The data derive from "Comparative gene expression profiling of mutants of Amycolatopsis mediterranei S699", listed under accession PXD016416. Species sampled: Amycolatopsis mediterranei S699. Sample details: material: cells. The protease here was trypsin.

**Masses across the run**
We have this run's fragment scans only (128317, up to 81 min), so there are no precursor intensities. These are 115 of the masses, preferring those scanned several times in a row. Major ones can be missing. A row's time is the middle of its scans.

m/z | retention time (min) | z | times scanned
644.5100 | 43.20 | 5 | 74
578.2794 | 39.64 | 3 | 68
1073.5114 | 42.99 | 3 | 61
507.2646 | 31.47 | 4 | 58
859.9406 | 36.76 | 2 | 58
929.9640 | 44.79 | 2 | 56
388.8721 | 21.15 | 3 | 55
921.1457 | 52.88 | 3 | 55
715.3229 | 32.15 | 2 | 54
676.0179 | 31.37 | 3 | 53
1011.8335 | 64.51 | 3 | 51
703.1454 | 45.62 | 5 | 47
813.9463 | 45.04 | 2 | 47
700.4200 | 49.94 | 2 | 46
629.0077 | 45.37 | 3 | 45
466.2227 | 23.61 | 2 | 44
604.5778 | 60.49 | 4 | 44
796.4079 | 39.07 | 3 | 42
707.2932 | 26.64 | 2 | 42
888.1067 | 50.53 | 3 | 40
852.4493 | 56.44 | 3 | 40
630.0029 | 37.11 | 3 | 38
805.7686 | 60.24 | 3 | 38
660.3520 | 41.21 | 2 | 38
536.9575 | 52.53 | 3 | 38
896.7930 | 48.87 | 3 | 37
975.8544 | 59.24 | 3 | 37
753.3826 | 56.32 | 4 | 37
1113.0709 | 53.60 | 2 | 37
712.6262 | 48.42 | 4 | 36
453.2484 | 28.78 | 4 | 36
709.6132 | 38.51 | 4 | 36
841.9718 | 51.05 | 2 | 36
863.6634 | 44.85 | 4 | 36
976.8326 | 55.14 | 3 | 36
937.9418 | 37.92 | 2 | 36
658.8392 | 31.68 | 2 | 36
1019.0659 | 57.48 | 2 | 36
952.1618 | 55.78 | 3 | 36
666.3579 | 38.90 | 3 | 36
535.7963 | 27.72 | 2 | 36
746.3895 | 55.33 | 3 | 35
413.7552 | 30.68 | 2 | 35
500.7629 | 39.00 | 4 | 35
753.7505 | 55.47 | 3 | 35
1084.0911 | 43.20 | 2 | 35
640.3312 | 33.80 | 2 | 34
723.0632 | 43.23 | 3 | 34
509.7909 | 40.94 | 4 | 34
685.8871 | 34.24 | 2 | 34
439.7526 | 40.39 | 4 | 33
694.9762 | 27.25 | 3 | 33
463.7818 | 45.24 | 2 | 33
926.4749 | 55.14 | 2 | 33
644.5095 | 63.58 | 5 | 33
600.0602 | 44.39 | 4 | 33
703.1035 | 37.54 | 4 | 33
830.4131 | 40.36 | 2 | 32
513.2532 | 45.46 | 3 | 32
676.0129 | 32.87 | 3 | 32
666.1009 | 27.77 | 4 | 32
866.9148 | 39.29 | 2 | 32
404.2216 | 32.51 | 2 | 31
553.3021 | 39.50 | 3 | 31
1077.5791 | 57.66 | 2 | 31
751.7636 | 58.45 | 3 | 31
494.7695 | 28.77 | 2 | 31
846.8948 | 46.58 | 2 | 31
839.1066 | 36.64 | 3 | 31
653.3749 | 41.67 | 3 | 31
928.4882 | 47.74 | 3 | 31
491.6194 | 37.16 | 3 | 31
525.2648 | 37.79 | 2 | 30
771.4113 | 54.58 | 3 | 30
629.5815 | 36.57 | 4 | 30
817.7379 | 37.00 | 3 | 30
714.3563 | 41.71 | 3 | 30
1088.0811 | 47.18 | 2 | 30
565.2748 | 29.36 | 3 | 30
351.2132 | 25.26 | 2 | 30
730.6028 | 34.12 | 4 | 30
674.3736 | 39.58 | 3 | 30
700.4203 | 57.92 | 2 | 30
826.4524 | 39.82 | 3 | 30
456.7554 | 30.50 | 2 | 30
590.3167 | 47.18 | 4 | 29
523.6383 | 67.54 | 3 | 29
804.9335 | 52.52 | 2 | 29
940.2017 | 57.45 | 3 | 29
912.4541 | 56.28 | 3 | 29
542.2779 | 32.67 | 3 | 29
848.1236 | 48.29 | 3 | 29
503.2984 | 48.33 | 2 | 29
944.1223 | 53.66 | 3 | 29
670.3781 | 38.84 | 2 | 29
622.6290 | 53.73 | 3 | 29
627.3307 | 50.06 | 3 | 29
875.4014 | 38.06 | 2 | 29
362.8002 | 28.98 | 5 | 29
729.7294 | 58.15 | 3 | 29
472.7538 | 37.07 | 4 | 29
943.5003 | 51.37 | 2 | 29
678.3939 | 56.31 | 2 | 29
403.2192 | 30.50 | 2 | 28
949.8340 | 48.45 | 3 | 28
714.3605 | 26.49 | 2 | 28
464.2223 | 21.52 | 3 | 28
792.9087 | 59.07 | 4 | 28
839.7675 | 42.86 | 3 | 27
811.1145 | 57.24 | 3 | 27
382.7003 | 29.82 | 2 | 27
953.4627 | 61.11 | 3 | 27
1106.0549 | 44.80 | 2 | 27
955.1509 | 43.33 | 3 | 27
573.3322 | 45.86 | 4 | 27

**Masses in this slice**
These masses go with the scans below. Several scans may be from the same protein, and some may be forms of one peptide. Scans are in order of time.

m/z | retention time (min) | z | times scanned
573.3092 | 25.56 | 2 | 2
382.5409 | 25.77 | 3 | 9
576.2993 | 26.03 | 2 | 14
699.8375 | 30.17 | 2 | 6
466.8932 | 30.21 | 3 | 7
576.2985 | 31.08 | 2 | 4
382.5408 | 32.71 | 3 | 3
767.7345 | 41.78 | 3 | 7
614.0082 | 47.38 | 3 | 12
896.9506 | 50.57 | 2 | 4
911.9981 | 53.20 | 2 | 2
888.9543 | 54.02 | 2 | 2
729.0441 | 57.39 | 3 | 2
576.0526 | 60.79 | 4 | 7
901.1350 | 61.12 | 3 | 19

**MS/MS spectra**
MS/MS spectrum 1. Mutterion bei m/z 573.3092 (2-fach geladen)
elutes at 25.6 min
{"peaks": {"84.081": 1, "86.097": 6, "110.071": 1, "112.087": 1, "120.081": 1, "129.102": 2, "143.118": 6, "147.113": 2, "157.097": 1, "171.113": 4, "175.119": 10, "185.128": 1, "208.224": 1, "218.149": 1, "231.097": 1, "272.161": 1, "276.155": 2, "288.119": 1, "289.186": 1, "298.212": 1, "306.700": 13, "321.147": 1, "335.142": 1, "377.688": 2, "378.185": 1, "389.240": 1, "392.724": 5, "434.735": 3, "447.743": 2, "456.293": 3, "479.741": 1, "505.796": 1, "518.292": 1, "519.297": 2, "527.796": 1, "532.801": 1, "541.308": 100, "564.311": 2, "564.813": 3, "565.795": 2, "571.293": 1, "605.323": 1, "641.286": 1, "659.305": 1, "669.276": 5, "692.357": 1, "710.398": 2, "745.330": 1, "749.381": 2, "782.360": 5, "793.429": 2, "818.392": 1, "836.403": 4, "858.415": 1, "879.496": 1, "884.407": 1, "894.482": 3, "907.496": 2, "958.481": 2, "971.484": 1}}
Fragment ions: y1 (175.119), y4 (456.293), y5²⁺ (306.700), b2 (171.113), b3 (272.161), b8 (858.415), b9 (971.484), y6-NH3 (710.398), y8-NH3 (958.481), y8-NH3²⁺ (479.741), b9-CH4SO (907.496), a2 (143.118), precursor-CH4SO²⁺ (541.308), precursor-H2O²⁺ (564.311), imm(L/I) (86.097), imm(R-NH3) (112.087), precursor-H2O²⁺ isotope (564.813)
Possible sequences: {"AVTM[Oxidation]DRPALR": "99%"}
Source protein: CRP-like cAMP-activated global transcriptional regulator (RAM_45315, A0A9R0P7B9)

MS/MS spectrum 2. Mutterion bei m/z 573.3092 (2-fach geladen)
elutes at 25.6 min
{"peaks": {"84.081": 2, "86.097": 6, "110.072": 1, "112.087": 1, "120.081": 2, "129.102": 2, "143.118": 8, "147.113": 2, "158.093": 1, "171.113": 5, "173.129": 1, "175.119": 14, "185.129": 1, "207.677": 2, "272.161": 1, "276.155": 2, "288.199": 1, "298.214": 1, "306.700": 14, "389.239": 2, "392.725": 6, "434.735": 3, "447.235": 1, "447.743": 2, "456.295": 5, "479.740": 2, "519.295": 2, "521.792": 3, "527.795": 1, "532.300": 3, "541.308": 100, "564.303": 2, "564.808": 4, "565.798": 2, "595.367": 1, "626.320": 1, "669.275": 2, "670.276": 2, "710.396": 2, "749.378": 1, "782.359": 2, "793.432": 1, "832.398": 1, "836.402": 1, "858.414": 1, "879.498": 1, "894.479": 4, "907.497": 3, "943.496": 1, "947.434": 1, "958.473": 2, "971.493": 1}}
The same precursor as scan 1 and at about the same time. Recurring here: scan 1's b2, b3, b8, b9, y1, y4 and y5²⁺.
Fragment ions: y1 (175.119), y2 (288.199), y4 (456.295), y5²⁺ (306.700), b2 (171.113), b3 (272.161), b8 (858.414), b9 (971.493), y1-NH3 (158.093), y5-NH3 (595.367), y6-NH3 (710.396), y8-NH3 (958.473), y8-NH3²⁺ (479.740), b6-CH4SO (626.320), b9-CH4SO (907.497), a2 (143.118), a9 (943.496), precursor-CH4SO²⁺ (541.308), precursor-H2O²⁺ (564.303), imm(L/I) (86.097), imm(R-NH3) (112.087)
Possible sequences: {"AVTM[Oxidation]DRPALR": "99%"}
Source protein: CRP-like cAMP-activated global transcriptional regulator (RAM_45315, A0A9R0P7B9)

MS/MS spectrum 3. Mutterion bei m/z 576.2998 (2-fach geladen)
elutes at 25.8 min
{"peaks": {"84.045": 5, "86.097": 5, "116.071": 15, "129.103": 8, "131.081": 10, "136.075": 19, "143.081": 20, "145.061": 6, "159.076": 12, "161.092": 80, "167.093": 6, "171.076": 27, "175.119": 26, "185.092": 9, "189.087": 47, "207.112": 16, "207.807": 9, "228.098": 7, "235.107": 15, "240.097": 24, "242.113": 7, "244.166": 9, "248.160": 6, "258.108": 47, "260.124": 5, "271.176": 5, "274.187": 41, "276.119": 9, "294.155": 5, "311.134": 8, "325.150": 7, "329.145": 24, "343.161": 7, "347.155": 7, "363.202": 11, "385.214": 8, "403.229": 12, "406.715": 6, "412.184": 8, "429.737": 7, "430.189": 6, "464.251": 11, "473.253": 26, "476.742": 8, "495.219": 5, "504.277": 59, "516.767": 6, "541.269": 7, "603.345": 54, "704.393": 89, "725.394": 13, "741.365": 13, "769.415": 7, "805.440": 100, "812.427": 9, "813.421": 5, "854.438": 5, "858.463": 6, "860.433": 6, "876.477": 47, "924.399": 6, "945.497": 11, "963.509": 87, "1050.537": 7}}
Fragment ions: y1 (175.119), y2 (274.187), y3 (403.229), y4 (504.277), y5 (603.345), y6 (704.393), y7 (805.440), y8 (876.477), y9 (963.509), y10 (1050.537), b2 (189.087), b3 (276.119), b4 (347.155), y3-H2O (385.214), y8-H2O (858.463), y8-H2O²⁺ (429.737), y9-H2O (945.497), y9-H2O²⁺ (473.253), y10-H2O²⁺ (516.767), b2-H2O (171.076), b3-H2O (258.108), b4-H2O (329.145), b5-H2O (430.189), a2 (161.092), int. SA-CO (131.081), int. SA (159.076), int. SAT-H2O (242.113), int. SAT (260.124), imm(E-H2O) (84.045)
Possible sequences: {"TSSATTVTEVR": "99%"}
Source protein: CRP-like cAMP-activated global transcriptional regulator (RAM_45315, A0A9R0P7B9)

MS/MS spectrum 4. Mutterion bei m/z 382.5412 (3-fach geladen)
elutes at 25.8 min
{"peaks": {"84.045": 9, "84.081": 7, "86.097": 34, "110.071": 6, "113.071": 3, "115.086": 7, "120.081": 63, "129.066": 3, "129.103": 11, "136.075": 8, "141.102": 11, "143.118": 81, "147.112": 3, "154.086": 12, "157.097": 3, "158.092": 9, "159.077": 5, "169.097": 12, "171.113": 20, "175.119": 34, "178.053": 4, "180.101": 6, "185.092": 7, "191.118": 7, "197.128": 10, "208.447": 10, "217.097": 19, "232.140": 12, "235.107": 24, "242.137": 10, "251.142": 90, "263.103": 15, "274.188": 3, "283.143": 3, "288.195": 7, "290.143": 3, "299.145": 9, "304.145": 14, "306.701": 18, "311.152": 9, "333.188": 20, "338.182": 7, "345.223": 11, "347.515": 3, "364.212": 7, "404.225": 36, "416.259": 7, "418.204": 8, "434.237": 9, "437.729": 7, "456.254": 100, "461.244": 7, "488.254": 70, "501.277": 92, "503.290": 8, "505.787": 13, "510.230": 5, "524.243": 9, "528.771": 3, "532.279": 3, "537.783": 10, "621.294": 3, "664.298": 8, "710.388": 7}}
Same neutral mass as scan 1, in a different charge state and at about the same time. Recurring here: scan 1's b2, y1 and y5²⁺.
Fragment ions: y1 (175.119), y5²⁺ (306.701), y6²⁺ (364.212), y7²⁺ (437.729), y8²⁺ (488.254), y9²⁺ (537.783), b2 (171.113), y1-NH3 (158.092), y6-NH3 (710.388), y8-CH4SO²⁺ (456.254), y9-CH4SO²⁺ (505.787), a2 (143.118), imm(L/I) (86.097)
Possible sequences: {"AVTM[Oxidation]DRPALR": "99%"}
Source protein: CRP-like cAMP-activated global transcriptional regulator (RAM_45315, A0A9R0P7B9)

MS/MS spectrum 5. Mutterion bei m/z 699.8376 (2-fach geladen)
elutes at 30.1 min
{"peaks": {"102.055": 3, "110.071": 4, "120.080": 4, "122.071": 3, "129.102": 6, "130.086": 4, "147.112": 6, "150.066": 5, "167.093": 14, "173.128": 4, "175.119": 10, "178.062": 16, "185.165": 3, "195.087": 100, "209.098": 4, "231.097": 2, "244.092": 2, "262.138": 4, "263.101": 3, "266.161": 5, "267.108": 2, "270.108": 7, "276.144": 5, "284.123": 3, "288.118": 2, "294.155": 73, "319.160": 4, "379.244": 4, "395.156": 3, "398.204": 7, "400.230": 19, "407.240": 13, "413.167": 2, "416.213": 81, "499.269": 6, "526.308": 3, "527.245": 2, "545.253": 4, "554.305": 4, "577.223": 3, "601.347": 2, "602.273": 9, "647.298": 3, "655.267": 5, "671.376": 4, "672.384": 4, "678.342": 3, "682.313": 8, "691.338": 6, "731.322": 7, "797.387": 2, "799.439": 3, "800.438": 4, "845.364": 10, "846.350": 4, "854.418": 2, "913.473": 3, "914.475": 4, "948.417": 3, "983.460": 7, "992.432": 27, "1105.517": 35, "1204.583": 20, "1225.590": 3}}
Fragment ions: y1 (147.112), y2 (262.138), y3 (319.160), y4 (416.213), y5 (545.253), y6 (602.273), y7 (731.322), y8 (845.364), y9 (992.432), y10 (1105.517), y11 (1204.583), b2 (195.087), b3 (294.155), b4 (407.240), b5 (554.305), b7 (797.387), b8 (854.418), b9 (983.460), y1-H2O (129.102), y1-NH3 (130.086), y4-H2O (398.204), y5-H2O (527.245), b3-H2O (276.144), a2 (167.093), a3 (266.161), a4 (379.244), int. NE (244.092), int. PGD (270.108), int. GEP (284.123), int. EGEP (413.167), imm(E) (102.055), imm(H) (110.071), imm(F) (120.080)
Possible sequences: {"GHVIFNEGEPGDK": "99%"}
Source protein: CRP-like cAMP-activated global transcriptional regulator (RAM_45315, A0A9R0P7B9)

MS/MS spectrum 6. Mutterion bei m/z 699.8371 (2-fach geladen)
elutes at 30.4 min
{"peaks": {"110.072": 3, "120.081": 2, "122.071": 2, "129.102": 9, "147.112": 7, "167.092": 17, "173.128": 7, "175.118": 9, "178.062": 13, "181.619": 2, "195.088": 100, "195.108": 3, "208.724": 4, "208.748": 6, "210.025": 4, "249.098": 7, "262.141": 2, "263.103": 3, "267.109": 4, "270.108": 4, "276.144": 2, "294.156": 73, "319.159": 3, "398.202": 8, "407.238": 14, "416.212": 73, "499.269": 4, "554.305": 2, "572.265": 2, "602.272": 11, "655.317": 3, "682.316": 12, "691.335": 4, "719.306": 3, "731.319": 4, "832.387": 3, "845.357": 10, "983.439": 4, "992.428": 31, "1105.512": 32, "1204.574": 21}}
Same precursor as scan 5 and at about the same time. Recurring here: scan 5's y3, y4, y6, y7, y8, y9, y10 and y11.
Fragment ions: y1 (147.112), y2 (262.141), y3 (319.159), y4 (416.212), y6 (602.272), y7 (731.319), y8 (845.357), y9 (992.428), y10 (1105.512), y11 (1204.574), b2 (195.088), b3 (294.156), b4 (407.238), b5 (554.305), b9 (983.439), y1-H2O (129.102), y4-H2O (398.202), b3-H2O (276.144), a2 (167.092), int. PGD (270.108), imm(H) (110.072), imm(F) (120.081)
Possible sequences: {"GHVIFNEGEPGDK": "99%"}
Source protein: CRP-like cAMP-activated global transcriptional regulator (RAM_45315, A0A9R0P7B9)

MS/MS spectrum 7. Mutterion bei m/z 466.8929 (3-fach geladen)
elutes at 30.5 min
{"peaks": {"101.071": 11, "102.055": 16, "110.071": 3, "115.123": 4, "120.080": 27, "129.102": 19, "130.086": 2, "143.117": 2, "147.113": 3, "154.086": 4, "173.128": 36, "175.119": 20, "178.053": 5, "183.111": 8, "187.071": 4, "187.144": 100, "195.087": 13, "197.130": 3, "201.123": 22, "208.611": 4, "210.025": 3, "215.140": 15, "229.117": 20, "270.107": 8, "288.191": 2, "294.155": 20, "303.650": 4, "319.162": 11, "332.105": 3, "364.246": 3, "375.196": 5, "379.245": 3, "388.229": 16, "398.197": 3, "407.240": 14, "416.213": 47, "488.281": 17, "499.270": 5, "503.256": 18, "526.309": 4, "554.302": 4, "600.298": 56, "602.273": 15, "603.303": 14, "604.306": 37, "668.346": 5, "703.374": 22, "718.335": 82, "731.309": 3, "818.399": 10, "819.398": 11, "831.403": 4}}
The same neutral mass as scan 6, at another charge and at about the same time. Recurring here: that scan's b3, b4, b5, y1, y3, y4, y6 and y7.
Fragment ions: y1 (147.113), y3 (319.162), y4 (416.213), y4²⁺ (208.611), y6 (602.273), y7 (731.309), b2 (195.087), b3 (294.155), b4 (407.240), b5 (554.302), b6 (668.346), y1-H2O (129.102), y1-NH3 (130.086), y4-H2O (398.197), a4 (379.245), a5 (526.309), int. PGD (270.107), imm(E) (102.055), imm(H) (110.071), imm(F) (120.080)
Possible sequences: {"GHVIFNEGEPGDK": "99%"}
Source protein: CRP-like cAMP-activated global transcriptional regulator (RAM_45315, A0A9R0P7B9)

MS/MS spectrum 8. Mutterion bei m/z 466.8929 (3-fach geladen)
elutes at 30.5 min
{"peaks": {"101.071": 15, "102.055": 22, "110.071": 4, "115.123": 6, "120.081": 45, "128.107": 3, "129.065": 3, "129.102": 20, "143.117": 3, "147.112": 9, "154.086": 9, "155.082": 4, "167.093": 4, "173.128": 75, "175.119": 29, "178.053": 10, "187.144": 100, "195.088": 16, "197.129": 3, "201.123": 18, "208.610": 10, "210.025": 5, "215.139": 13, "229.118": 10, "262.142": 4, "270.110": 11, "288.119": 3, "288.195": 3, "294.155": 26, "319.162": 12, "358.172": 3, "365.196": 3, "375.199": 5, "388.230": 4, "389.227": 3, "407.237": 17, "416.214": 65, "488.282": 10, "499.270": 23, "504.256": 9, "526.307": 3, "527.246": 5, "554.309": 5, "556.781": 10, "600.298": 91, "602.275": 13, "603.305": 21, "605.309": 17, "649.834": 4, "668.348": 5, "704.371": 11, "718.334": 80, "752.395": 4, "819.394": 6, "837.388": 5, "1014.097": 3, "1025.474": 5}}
Same precursor as scan 7 and at about the same time. Recurring here: scan 7's b4, b5, b6, y1, y3, y4, y4²⁺ and y6.
Fragment ions: y1 (147.112), y2 (262.142), y3 (319.162), y4 (416.214), y4²⁺ (208.610), y6 (602.275), b2 (195.088), b3 (294.155), b4 (407.237), b5 (554.309), b6 (668.348), y1-H2O (129.102), y5-H2O (527.246), b4-H2O (389.227), b8-NH3 (837.388), a2 (167.093), int. PGD (270.110), int. IFN (375.199), imm(E) (102.055), imm(H) (110.071), imm(F) (120.081)
Possible sequences: {"GHVIFNEGEPGDK": "99%"}
Source protein: CRP-like cAMP-activated global transcriptional regulator (RAM_45315, A0A9R0P7B9)

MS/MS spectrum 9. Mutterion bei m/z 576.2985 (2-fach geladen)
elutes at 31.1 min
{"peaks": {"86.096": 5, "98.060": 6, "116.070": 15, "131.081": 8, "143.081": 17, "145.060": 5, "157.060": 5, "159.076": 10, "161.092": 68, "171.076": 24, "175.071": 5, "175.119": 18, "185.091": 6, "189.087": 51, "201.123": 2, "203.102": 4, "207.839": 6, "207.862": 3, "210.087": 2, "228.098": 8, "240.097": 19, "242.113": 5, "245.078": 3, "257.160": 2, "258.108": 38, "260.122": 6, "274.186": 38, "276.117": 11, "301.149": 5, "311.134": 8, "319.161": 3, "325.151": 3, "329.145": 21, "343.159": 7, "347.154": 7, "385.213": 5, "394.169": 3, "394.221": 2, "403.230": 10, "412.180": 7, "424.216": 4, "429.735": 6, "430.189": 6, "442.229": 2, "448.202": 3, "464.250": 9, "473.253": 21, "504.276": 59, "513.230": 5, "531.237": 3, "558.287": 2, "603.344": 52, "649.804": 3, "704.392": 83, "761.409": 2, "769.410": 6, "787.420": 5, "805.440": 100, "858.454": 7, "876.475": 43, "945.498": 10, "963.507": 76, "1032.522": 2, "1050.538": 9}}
The same precursor as scan 3, but 5 min later. Recurring here: scan 3's y3, y4, y5, y6, y7, y8, y9 and y10.
Fragment ions: y1 (175.119), y2 (274.186), y3 (403.230), y4 (504.276), y5 (603.344), y6 (704.392), y7 (805.440), y8 (876.475), y9 (963.507), y10 (1050.538), b2 (189.087), b3 (276.117), b4 (347.154), b5 (448.202), y2-NH3 (257.160), y7-H2O²⁺ (394.221), y8-H2O²⁺ (429.735), y9-H2O (945.498), y9-H2O²⁺ (473.253), y10-H2O (1032.522), b2-H2O (171.076), b3-H2O (258.108), b4-H2O (329.145), b5-H2O (430.189), b6-H2O (531.237), a2 (161.092), a4 (319.161), int. SA-CO (131.081), int. SS-H2O (157.060), int. SA (159.076), int. SS (175.071), int. TT-H2O (185.091), int. TV (201.123), int. TT (203.102), int. SAT-H2O (242.113), int. SAT (260.122)
Possible sequences: {"TSSATTVTEVR": "99%"}
Source protein: CRP-like cAMP-activated global transcriptional regulator (RAM_45315, A0A9R0P7B9)

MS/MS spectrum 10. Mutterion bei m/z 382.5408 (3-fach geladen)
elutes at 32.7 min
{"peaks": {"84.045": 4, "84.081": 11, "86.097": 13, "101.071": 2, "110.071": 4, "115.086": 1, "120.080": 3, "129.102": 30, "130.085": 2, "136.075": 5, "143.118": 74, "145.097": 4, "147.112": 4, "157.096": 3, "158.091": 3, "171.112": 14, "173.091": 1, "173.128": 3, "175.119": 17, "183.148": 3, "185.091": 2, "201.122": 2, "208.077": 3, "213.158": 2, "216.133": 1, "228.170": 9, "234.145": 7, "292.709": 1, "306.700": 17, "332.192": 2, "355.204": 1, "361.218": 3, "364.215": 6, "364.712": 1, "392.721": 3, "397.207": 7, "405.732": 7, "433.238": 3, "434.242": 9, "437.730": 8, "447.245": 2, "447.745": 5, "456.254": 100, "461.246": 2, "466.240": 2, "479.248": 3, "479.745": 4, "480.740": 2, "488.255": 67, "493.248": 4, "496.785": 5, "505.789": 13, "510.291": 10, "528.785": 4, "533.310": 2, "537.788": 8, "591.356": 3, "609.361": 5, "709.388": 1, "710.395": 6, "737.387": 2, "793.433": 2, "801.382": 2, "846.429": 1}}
Same precursor as scan 4, but 7 min later. The peaks in common include scan 4's b2, y1, y5²⁺, y6²⁺, y7²⁺, y8²⁺ and y9²⁺.
Fragment ions: y1 (175.119), y5²⁺ (306.700), y6²⁺ (364.215), y7²⁺ (437.730), y8²⁺ (488.255), y9²⁺ (537.788), b2 (171.112), y1-NH3 (158.091), y6-NH3 (710.395), y6-H2O²⁺ (355.204), y7-CH4SO²⁺ (405.732), y8-CH4SO²⁺ (456.254), y8-H2O²⁺ (479.248), y8-NH3²⁺ (479.745), y9-CH4SO²⁺ (505.789), y9-H2O²⁺ (528.785), a2 (143.118), int. VT-CO (173.128), int. VT (201.122), imm(L/I) (86.097)
Possible sequences: {"AVTM[Oxidation]DRPALR": "99%"}
Source protein: CRP-like cAMP-activated global transcriptional regulator (RAM_45315, A0A9R0P7B9)

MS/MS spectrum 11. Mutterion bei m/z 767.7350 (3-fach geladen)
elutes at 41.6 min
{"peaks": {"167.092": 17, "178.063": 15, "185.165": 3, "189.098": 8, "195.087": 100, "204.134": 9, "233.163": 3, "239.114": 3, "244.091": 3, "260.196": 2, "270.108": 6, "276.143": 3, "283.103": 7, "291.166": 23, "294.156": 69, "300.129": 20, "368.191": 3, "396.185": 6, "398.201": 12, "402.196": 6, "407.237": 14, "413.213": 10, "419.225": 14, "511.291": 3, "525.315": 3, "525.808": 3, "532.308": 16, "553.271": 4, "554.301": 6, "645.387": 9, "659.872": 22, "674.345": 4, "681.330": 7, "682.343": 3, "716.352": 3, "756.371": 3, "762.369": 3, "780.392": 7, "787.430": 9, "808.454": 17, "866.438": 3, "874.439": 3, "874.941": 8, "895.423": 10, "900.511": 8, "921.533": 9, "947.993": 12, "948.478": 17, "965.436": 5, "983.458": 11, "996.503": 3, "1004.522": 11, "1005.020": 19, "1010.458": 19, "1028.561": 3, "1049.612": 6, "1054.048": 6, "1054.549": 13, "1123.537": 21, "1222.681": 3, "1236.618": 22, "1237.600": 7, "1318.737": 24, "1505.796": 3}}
Against scan 5, this peptide measures about 902.52 Da heavier. Recurring here: that scan's b2, b3, b4, b5 and b9. Moved by the same mass: that scan's y4 to 1318.737 (y12 here).
Fragment ions: y2 (204.134), y3 (291.166), y4 (419.225), y5 (532.308), y6 (645.387), y7 (808.454), y8 (921.533), y9²⁺ (525.315), y12 (1318.737), y12²⁺ (659.872), y16²⁺ (874.439), y18²⁺ (1004.522), y19²⁺ (1054.048), b2 (195.087), b3 (294.156), b4 (407.237), b5 (554.301), b9 (983.458), y4-NH3 (402.196), b3-H2O (276.143), b9-H2O (965.436), a2 (167.092), int. NE (244.091), int. PGD (270.108), int. PGDK (398.201), int. PGDKLY (674.345), y18²⁺ isotope (1005.020), y19²⁺ isotope (1054.549)
Possible sequences: {"GHVIFNEGEPGDKLYIIQSGK": "99%"}
Source protein: CRP-like cAMP-activated global transcriptional regulator (RAM_45315, A0A9R0P7B9)

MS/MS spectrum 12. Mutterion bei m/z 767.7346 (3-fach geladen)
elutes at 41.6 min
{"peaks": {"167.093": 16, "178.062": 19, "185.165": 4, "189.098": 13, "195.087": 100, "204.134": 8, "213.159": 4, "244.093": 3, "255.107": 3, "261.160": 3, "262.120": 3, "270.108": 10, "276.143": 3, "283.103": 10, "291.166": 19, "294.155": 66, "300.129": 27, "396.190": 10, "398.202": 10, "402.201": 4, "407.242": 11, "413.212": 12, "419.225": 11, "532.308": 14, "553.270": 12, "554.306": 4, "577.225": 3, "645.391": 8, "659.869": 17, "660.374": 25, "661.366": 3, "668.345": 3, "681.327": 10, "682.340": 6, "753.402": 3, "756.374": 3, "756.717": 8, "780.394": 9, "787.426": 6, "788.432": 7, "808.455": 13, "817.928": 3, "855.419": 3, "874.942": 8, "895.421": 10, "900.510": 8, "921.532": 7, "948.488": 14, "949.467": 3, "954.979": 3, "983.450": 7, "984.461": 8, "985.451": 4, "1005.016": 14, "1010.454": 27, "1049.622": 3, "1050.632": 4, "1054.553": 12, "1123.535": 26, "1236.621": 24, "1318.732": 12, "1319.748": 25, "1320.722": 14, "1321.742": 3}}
Same precursor as scan 11 and at about the same time. Recurring here: scan 11's y3, y4, y5, y6, y7, y8, y12 and y12²⁺.
Fragment ions: y2 (204.134), y3 (291.166), y4 (419.225), y5 (532.308), y6 (645.391), y7 (808.455), y8 (921.532), y9 (1049.622), y12 (1318.732), y12²⁺ (659.869), b2 (195.087), b3 (294.155), b4 (407.242), b5 (554.306), b6 (668.345), b9 (983.450), y4-NH3 (402.201), b3-H2O (276.143), a2 (167.093), int. VI-CO (185.165), int. VI (213.159), int. NE (244.093), int. IF (261.160), int. FN (262.120), int. PGD (270.108), int. PGDK (398.202), y12²⁺ isotope (660.374), b9 isotope (984.461), y9 isotope (1050.632)
Possible sequences: {"GHVIFNEGEPGDKLYIIQSGK": "99%"}
Source protein: CRP-like cAMP-activated global transcriptional regulator (RAM_45315, A0A9R0P7B9)

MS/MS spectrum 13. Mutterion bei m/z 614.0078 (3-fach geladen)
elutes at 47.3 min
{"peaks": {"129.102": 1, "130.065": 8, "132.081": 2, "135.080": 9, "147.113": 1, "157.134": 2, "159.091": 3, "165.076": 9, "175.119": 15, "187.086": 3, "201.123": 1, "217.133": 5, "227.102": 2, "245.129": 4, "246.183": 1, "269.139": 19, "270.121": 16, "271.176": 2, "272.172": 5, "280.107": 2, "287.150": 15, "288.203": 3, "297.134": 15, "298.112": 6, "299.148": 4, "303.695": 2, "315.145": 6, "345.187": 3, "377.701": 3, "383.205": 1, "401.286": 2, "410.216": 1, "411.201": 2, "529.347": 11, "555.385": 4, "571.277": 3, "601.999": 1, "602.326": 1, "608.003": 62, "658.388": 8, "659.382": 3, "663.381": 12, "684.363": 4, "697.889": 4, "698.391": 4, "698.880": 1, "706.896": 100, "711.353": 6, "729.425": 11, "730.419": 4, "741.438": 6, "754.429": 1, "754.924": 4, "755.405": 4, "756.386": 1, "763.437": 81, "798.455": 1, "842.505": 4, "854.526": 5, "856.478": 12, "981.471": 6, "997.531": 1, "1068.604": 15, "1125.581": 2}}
Fragment ions: y1 (175.119), y2 (288.203), y3 (401.286), y4 (529.347), y5 (658.388), y6 (729.425), y7 (842.505), y9 (1068.604), y11²⁺ (663.381), y12²⁺ (706.896), y13²⁺ (763.437), y14²⁺ (856.478), b2 (315.145), y2-NH3 (271.176), y12-H2O²⁺ (697.889), y13-H2O²⁺ (754.429), y13-NH3²⁺ (754.924), b2-H2O (297.134), b3-H2O (410.216), b3-NH3 (411.201), b6-H2O²⁺ (377.701), b8-NH3 (981.471), a2 (287.150), precursor-H2O³⁺ (608.003), int. IS (201.123), int. PE (227.102), int. STR (345.187), int. RPE (383.205), imm(W) (159.091), y12-H2O²⁺ isotope (698.391)
Possible sequences: {"QWISTRPEIAEQLLR": "99%"}
Source protein: CRP-like cAMP-activated global transcriptional regulator (RAM_45315, A0A9R0P7B9)

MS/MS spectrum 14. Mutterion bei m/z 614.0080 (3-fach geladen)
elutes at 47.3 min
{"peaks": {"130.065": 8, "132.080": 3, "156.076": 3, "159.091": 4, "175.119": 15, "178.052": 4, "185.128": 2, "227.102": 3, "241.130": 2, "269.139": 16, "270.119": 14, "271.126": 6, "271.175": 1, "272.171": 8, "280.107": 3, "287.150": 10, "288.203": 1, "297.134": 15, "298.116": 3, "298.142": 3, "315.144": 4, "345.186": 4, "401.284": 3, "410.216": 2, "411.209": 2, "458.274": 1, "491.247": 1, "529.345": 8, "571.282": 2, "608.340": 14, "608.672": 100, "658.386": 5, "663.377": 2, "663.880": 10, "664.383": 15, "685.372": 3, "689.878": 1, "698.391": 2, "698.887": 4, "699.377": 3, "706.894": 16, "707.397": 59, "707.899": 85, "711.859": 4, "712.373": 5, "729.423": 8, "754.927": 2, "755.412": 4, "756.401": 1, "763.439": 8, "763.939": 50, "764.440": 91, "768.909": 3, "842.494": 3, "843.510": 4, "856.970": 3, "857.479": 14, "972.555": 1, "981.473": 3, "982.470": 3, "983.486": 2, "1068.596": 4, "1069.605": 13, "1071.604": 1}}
Same precursor as scan 13 and at about the same time. The peaks in common include that scan's y3, y4, y5, y6, y9, y11²⁺, y12²⁺ and y13²⁺.
Fragment ions: y1 (175.119), y2 (288.203), y3 (401.284), y4 (529.345), y5 (658.386), y6 (729.423), y9 (1068.596), y11²⁺ (663.377), y12²⁺ (706.894), y13²⁺ (763.439), b2 (315.144), y2-NH3 (271.175), y13-NH3²⁺ (754.927), b2-H2O (297.134), b2-NH3 (298.116), b3-H2O (410.216), b8-NH3 (981.473), b8-NH3²⁺ (491.247), b12-NH3²⁺ (711.859), a2 (287.150), int. STR (345.186), int. ISTR (458.274), imm(W) (159.091)
Possible sequences: {"QWISTRPEIAEQLLR": "99%"}
Source protein: CRP-like cAMP-activated global transcriptional regulator (RAM_45315, A0A9R0P7B9)

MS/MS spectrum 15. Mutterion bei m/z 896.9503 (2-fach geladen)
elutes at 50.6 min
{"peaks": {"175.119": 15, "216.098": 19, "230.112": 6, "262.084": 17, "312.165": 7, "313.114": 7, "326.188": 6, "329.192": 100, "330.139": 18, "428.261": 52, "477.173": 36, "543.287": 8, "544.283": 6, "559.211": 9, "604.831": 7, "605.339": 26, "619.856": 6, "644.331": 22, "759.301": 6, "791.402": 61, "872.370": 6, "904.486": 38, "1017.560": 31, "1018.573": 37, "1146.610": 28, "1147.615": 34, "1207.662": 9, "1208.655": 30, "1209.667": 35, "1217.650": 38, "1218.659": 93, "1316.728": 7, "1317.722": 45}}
Fragment ions: y1 (175.119), y3 (329.192), y4 (428.261), y5 (543.287), y6 (644.331), y7 (791.402), y8 (904.486), y9 (1017.560), y10 (1146.610), y11 (1217.650), y12 (1316.728), b2 (216.098), b3 (330.139), b4 (477.173), y3-NH3 (312.165), b3-NH3 (313.114), b5-NH3 (559.211), b7-NH3 (759.301), b8-NH3 (872.370), int. NM[Oxidation] (262.084), y10 isotope (1147.615)
Possible sequences: {"TNNM[Oxidation]VAELIFTDVPGR": "99%"}
Source protein: CRP-like cAMP-activated global transcriptional regulator (RAM_45315, A0A9R0P7B9)

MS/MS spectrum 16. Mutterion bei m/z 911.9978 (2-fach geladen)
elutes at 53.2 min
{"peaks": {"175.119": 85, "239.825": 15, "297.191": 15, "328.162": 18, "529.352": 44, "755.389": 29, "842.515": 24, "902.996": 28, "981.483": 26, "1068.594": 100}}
Relative to scan 13, the neutral mass is about 17.02 Da lighter. Shared peaks include that scan's y1, y4, y7 and y9.
Fragment ions: y1 (175.119), y4 (529.352), y7 (842.515), y9 (1068.594), b6 (755.389), b8 (981.483), precursor-H2O²⁺ (902.996)
Possible sequences: {"[Gln->pyro-Glu]-QWISTRPEIAEQLLR": "90%"}
Source protein: CRP-like cAMP-activated global transcriptional regulator (RAM_45315, A0A9R0P7B9)

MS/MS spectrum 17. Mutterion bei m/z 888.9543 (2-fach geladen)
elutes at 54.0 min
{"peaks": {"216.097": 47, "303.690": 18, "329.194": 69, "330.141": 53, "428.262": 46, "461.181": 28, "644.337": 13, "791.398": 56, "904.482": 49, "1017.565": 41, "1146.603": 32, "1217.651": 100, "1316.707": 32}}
Against scan 15, this peptide measures about 15.99 Da lighter. Recurring here: scan 15's y4, y6, y7, y8, y9, y10, y11 and y12. Moved by the same mass: scan 15's b4 to 461.181.
Fragment ions: y3 (329.194), y4 (428.262), y6 (644.337), y7 (791.398), y8 (904.482), y9 (1017.565), y10 (1146.603), y11 (1217.651), y12 (1316.707), b2 (216.097), b3 (330.141), b4 (461.181)
Possible sequences: {"TNNMVAELIFTDVPGR": "99%"}
Source protein: CRP-like cAMP-activated global transcriptional regulator (RAM_45315, A0A9R0P7B9)

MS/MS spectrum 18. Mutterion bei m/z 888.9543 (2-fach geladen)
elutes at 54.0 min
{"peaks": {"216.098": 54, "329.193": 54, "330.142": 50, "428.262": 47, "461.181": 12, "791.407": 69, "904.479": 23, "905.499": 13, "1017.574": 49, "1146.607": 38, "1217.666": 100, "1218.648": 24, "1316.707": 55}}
The same precursor as scan 17 and at about the same time. Shared peaks include scan 17's y3, y4, y7, y8, y9, y10, y11 and y12.
Fragment ions: y3 (329.193), y4 (428.262), y7 (791.407), y8 (904.479), y9 (1017.574), y10 (1146.607), y11 (1217.666), y12 (1316.707), b2 (216.098), b3 (330.142), b4 (461.181)
Possible sequences: {"TNNMVAELIFTDVPGR": "99%"}
Source protein: CRP-like cAMP-activated global transcriptional regulator (RAM_45315, A0A9R0P7B9)

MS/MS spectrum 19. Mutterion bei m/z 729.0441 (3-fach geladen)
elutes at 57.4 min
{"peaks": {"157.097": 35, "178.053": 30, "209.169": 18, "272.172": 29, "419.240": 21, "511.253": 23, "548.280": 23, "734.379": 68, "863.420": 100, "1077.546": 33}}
Fragment ions: y2 (272.172), y3 (419.240), y4 (548.280), y6 (734.379), y7 (863.420), y9 (1077.546), b2 (157.097)
Possible sequences: {"GVEPAAAEALAQTLESVEFPR": "90%"}
Source protein: CRP-like cAMP-activated global transcriptional regulator (RAM_45315, A0A9R0P7B9)

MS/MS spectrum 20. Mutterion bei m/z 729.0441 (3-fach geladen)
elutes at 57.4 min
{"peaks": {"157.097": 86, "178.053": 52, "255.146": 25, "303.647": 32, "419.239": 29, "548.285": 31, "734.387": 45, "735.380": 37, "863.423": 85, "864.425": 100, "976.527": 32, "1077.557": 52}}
Same precursor as scan 19 and at about the same time. Recurring here: scan 19's b2, y3, y4, y6, y7 and y9.
Fragment ions: y3 (419.239), y4 (548.285), y6 (734.387), y7 (863.423), y8 (976.527), y9 (1077.557), b2 (157.097), y2-NH3 (255.146)
Possible sequences: {"GVEPAAAEALAQTLESVEFPR": "90%"}
Source protein: CRP-like cAMP-activated global transcriptional regulator (RAM_45315, A0A9R0P7B9)

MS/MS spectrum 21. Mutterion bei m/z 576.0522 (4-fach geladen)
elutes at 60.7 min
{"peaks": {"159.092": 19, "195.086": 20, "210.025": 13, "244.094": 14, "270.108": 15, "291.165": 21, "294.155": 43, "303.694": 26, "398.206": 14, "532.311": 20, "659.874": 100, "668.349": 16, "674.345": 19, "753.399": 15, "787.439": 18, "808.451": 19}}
Same neutral mass as scan 12, at another charge, but 19 min later. Recurring here: that scan's b2, b3, b6, y3, y5, y7 and y12²⁺.
Fragment ions: y3 (291.165), y5 (532.311), y7 (808.451), y12²⁺ (659.874), b2 (195.086), b3 (294.155), b6 (668.349), int. NE (244.094), int. PGD (270.108), int. PGDKLY (674.345)
Possible sequences: {"GHVIFNEGEPGDKLYIIQSGK": "90%"}
Source protein: CRP-like cAMP-activated global transcriptional regulator (RAM_45315, A0A9R0P7B9)

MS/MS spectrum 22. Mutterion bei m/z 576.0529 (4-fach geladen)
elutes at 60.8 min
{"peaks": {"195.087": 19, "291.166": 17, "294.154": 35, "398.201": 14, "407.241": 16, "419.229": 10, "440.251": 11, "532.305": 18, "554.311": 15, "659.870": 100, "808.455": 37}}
The same neutral mass as scan 12, at another charge, but 19 min later. The peaks in common include scan 12's b3, b4, b5, y3, y4, y5, y7 and y12²⁺.
Fragment ions: y3 (291.166), y4 (419.229), y5 (532.305), y7 (808.455), y12²⁺ (659.870), y12³⁺ (440.251), b2 (195.087), b3 (294.154), b4 (407.241), b5 (554.311), int. PGDK (398.201)
Possible sequences: {"GHVIFNEGEPGDKLYIIQSGK": "90%"}
Source protein: CRP-like cAMP-activated global transcriptional regulator (RAM_45315, A0A9R0P7B9)

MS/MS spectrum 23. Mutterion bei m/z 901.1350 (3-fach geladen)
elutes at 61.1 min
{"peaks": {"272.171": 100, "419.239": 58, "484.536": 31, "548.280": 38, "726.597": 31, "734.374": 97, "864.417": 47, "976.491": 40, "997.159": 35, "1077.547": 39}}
Against scan 19, this peptide measures about 516.27 Da heavier. Shared peaks include that scan's y2, y3, y4, y6 and y9.
Fragment ions: y2 (272.171), y3 (419.239), y4 (548.280), y6 (734.374), y8 (976.491), y9 (1077.547)
Possible sequences: {"AGIFQGVEPAAAEALAQTLESVEFPR": "60%"}
Source protein: CRP-like cAMP-activated global transcriptional regulator (RAM_45315, A0A9R0P7B9), if the peptide is right

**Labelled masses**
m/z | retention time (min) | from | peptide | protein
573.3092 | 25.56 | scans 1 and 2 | AVTM[Oxidation]DRPALR | CRP-like cAMP-activated global transcriptional regulator (A0A9R0P7B9)
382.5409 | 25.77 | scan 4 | AVTM[Oxidation]DRPALR | CRP-like cAMP-activated global transcriptional regulator (A0A9R0P7B9)
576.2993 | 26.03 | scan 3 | TSSATTVTEVR | CRP-like cAMP-activated global transcriptional regulator (A0A9R0P7B9)
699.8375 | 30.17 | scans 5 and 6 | GHVIFNEGEPGDK | CRP-like cAMP-activated global transcriptional regulator (A0A9R0P7B9)
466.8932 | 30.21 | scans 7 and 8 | GHVIFNEGEPGDK | CRP-like cAMP-activated global transcriptional regulator (A0A9R0P7B9)
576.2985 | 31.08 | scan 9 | TSSATTVTEVR | CRP-like cAMP-activated global transcriptional regulator (A0A9R0P7B9)
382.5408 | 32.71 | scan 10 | AVTM[Oxidation]DRPALR | CRP-like cAMP-activated global transcriptional regulator (A0A9R0P7B9)
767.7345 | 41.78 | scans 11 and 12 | GHVIFNEGEPGDKLYIIQSGK | CRP-like cAMP-activated global transcriptional regulator (A0A9R0P7B9)
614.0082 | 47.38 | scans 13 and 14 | QWISTRPEIAEQLLR | CRP-like cAMP-activated global transcriptional regulator (A0A9R0P7B9)
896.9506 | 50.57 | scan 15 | TNNM[Oxidation]VAELIFTDVPGR | CRP-like cAMP-activated global transcriptional regulator (A0A9R0P7B9)
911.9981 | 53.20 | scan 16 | [Gln->pyro-Glu]-QWISTRPEIAEQLLR | CRP-like cAMP-activated global transcriptional regulator (A0A9R0P7B9)
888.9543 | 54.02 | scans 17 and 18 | TNNMVAELIFTDVPGR | CRP-like cAMP-activated global transcriptional regulator (A0A9R0P7B9)
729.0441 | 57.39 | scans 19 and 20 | GVEPAAAEALAQTLESVEFPR | CRP-like cAMP-activated global transcriptional regulator (A0A9R0P7B9)
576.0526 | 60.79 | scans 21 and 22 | GHVIFNEGEPGDKLYIIQSGK | CRP-like cAMP-activated global transcriptional regulator (A0A9R0P7B9)
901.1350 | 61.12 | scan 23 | AGIFQGVEPAAAEALAQTLESVEFPR (uncertain) | CRP-like cAMP-activated global transcriptional regulator (A0A9R0P7B9), if the peptide is right

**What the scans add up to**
- Scans 1, 2, 3, 4, 5, 6, 7, 8, 9, 10, 11, 12, 13, 14, 15, 16, 17, 18, 19, 20, 21 and 22: 7 peptides of CRP-like cAMP-activated global transcriptional regulator (RAM_45315, A0A9R0P7B9). These scans cover residues 13-54, 90-125 and 134-149 of its 224 residues. Scan 23 may belong here too.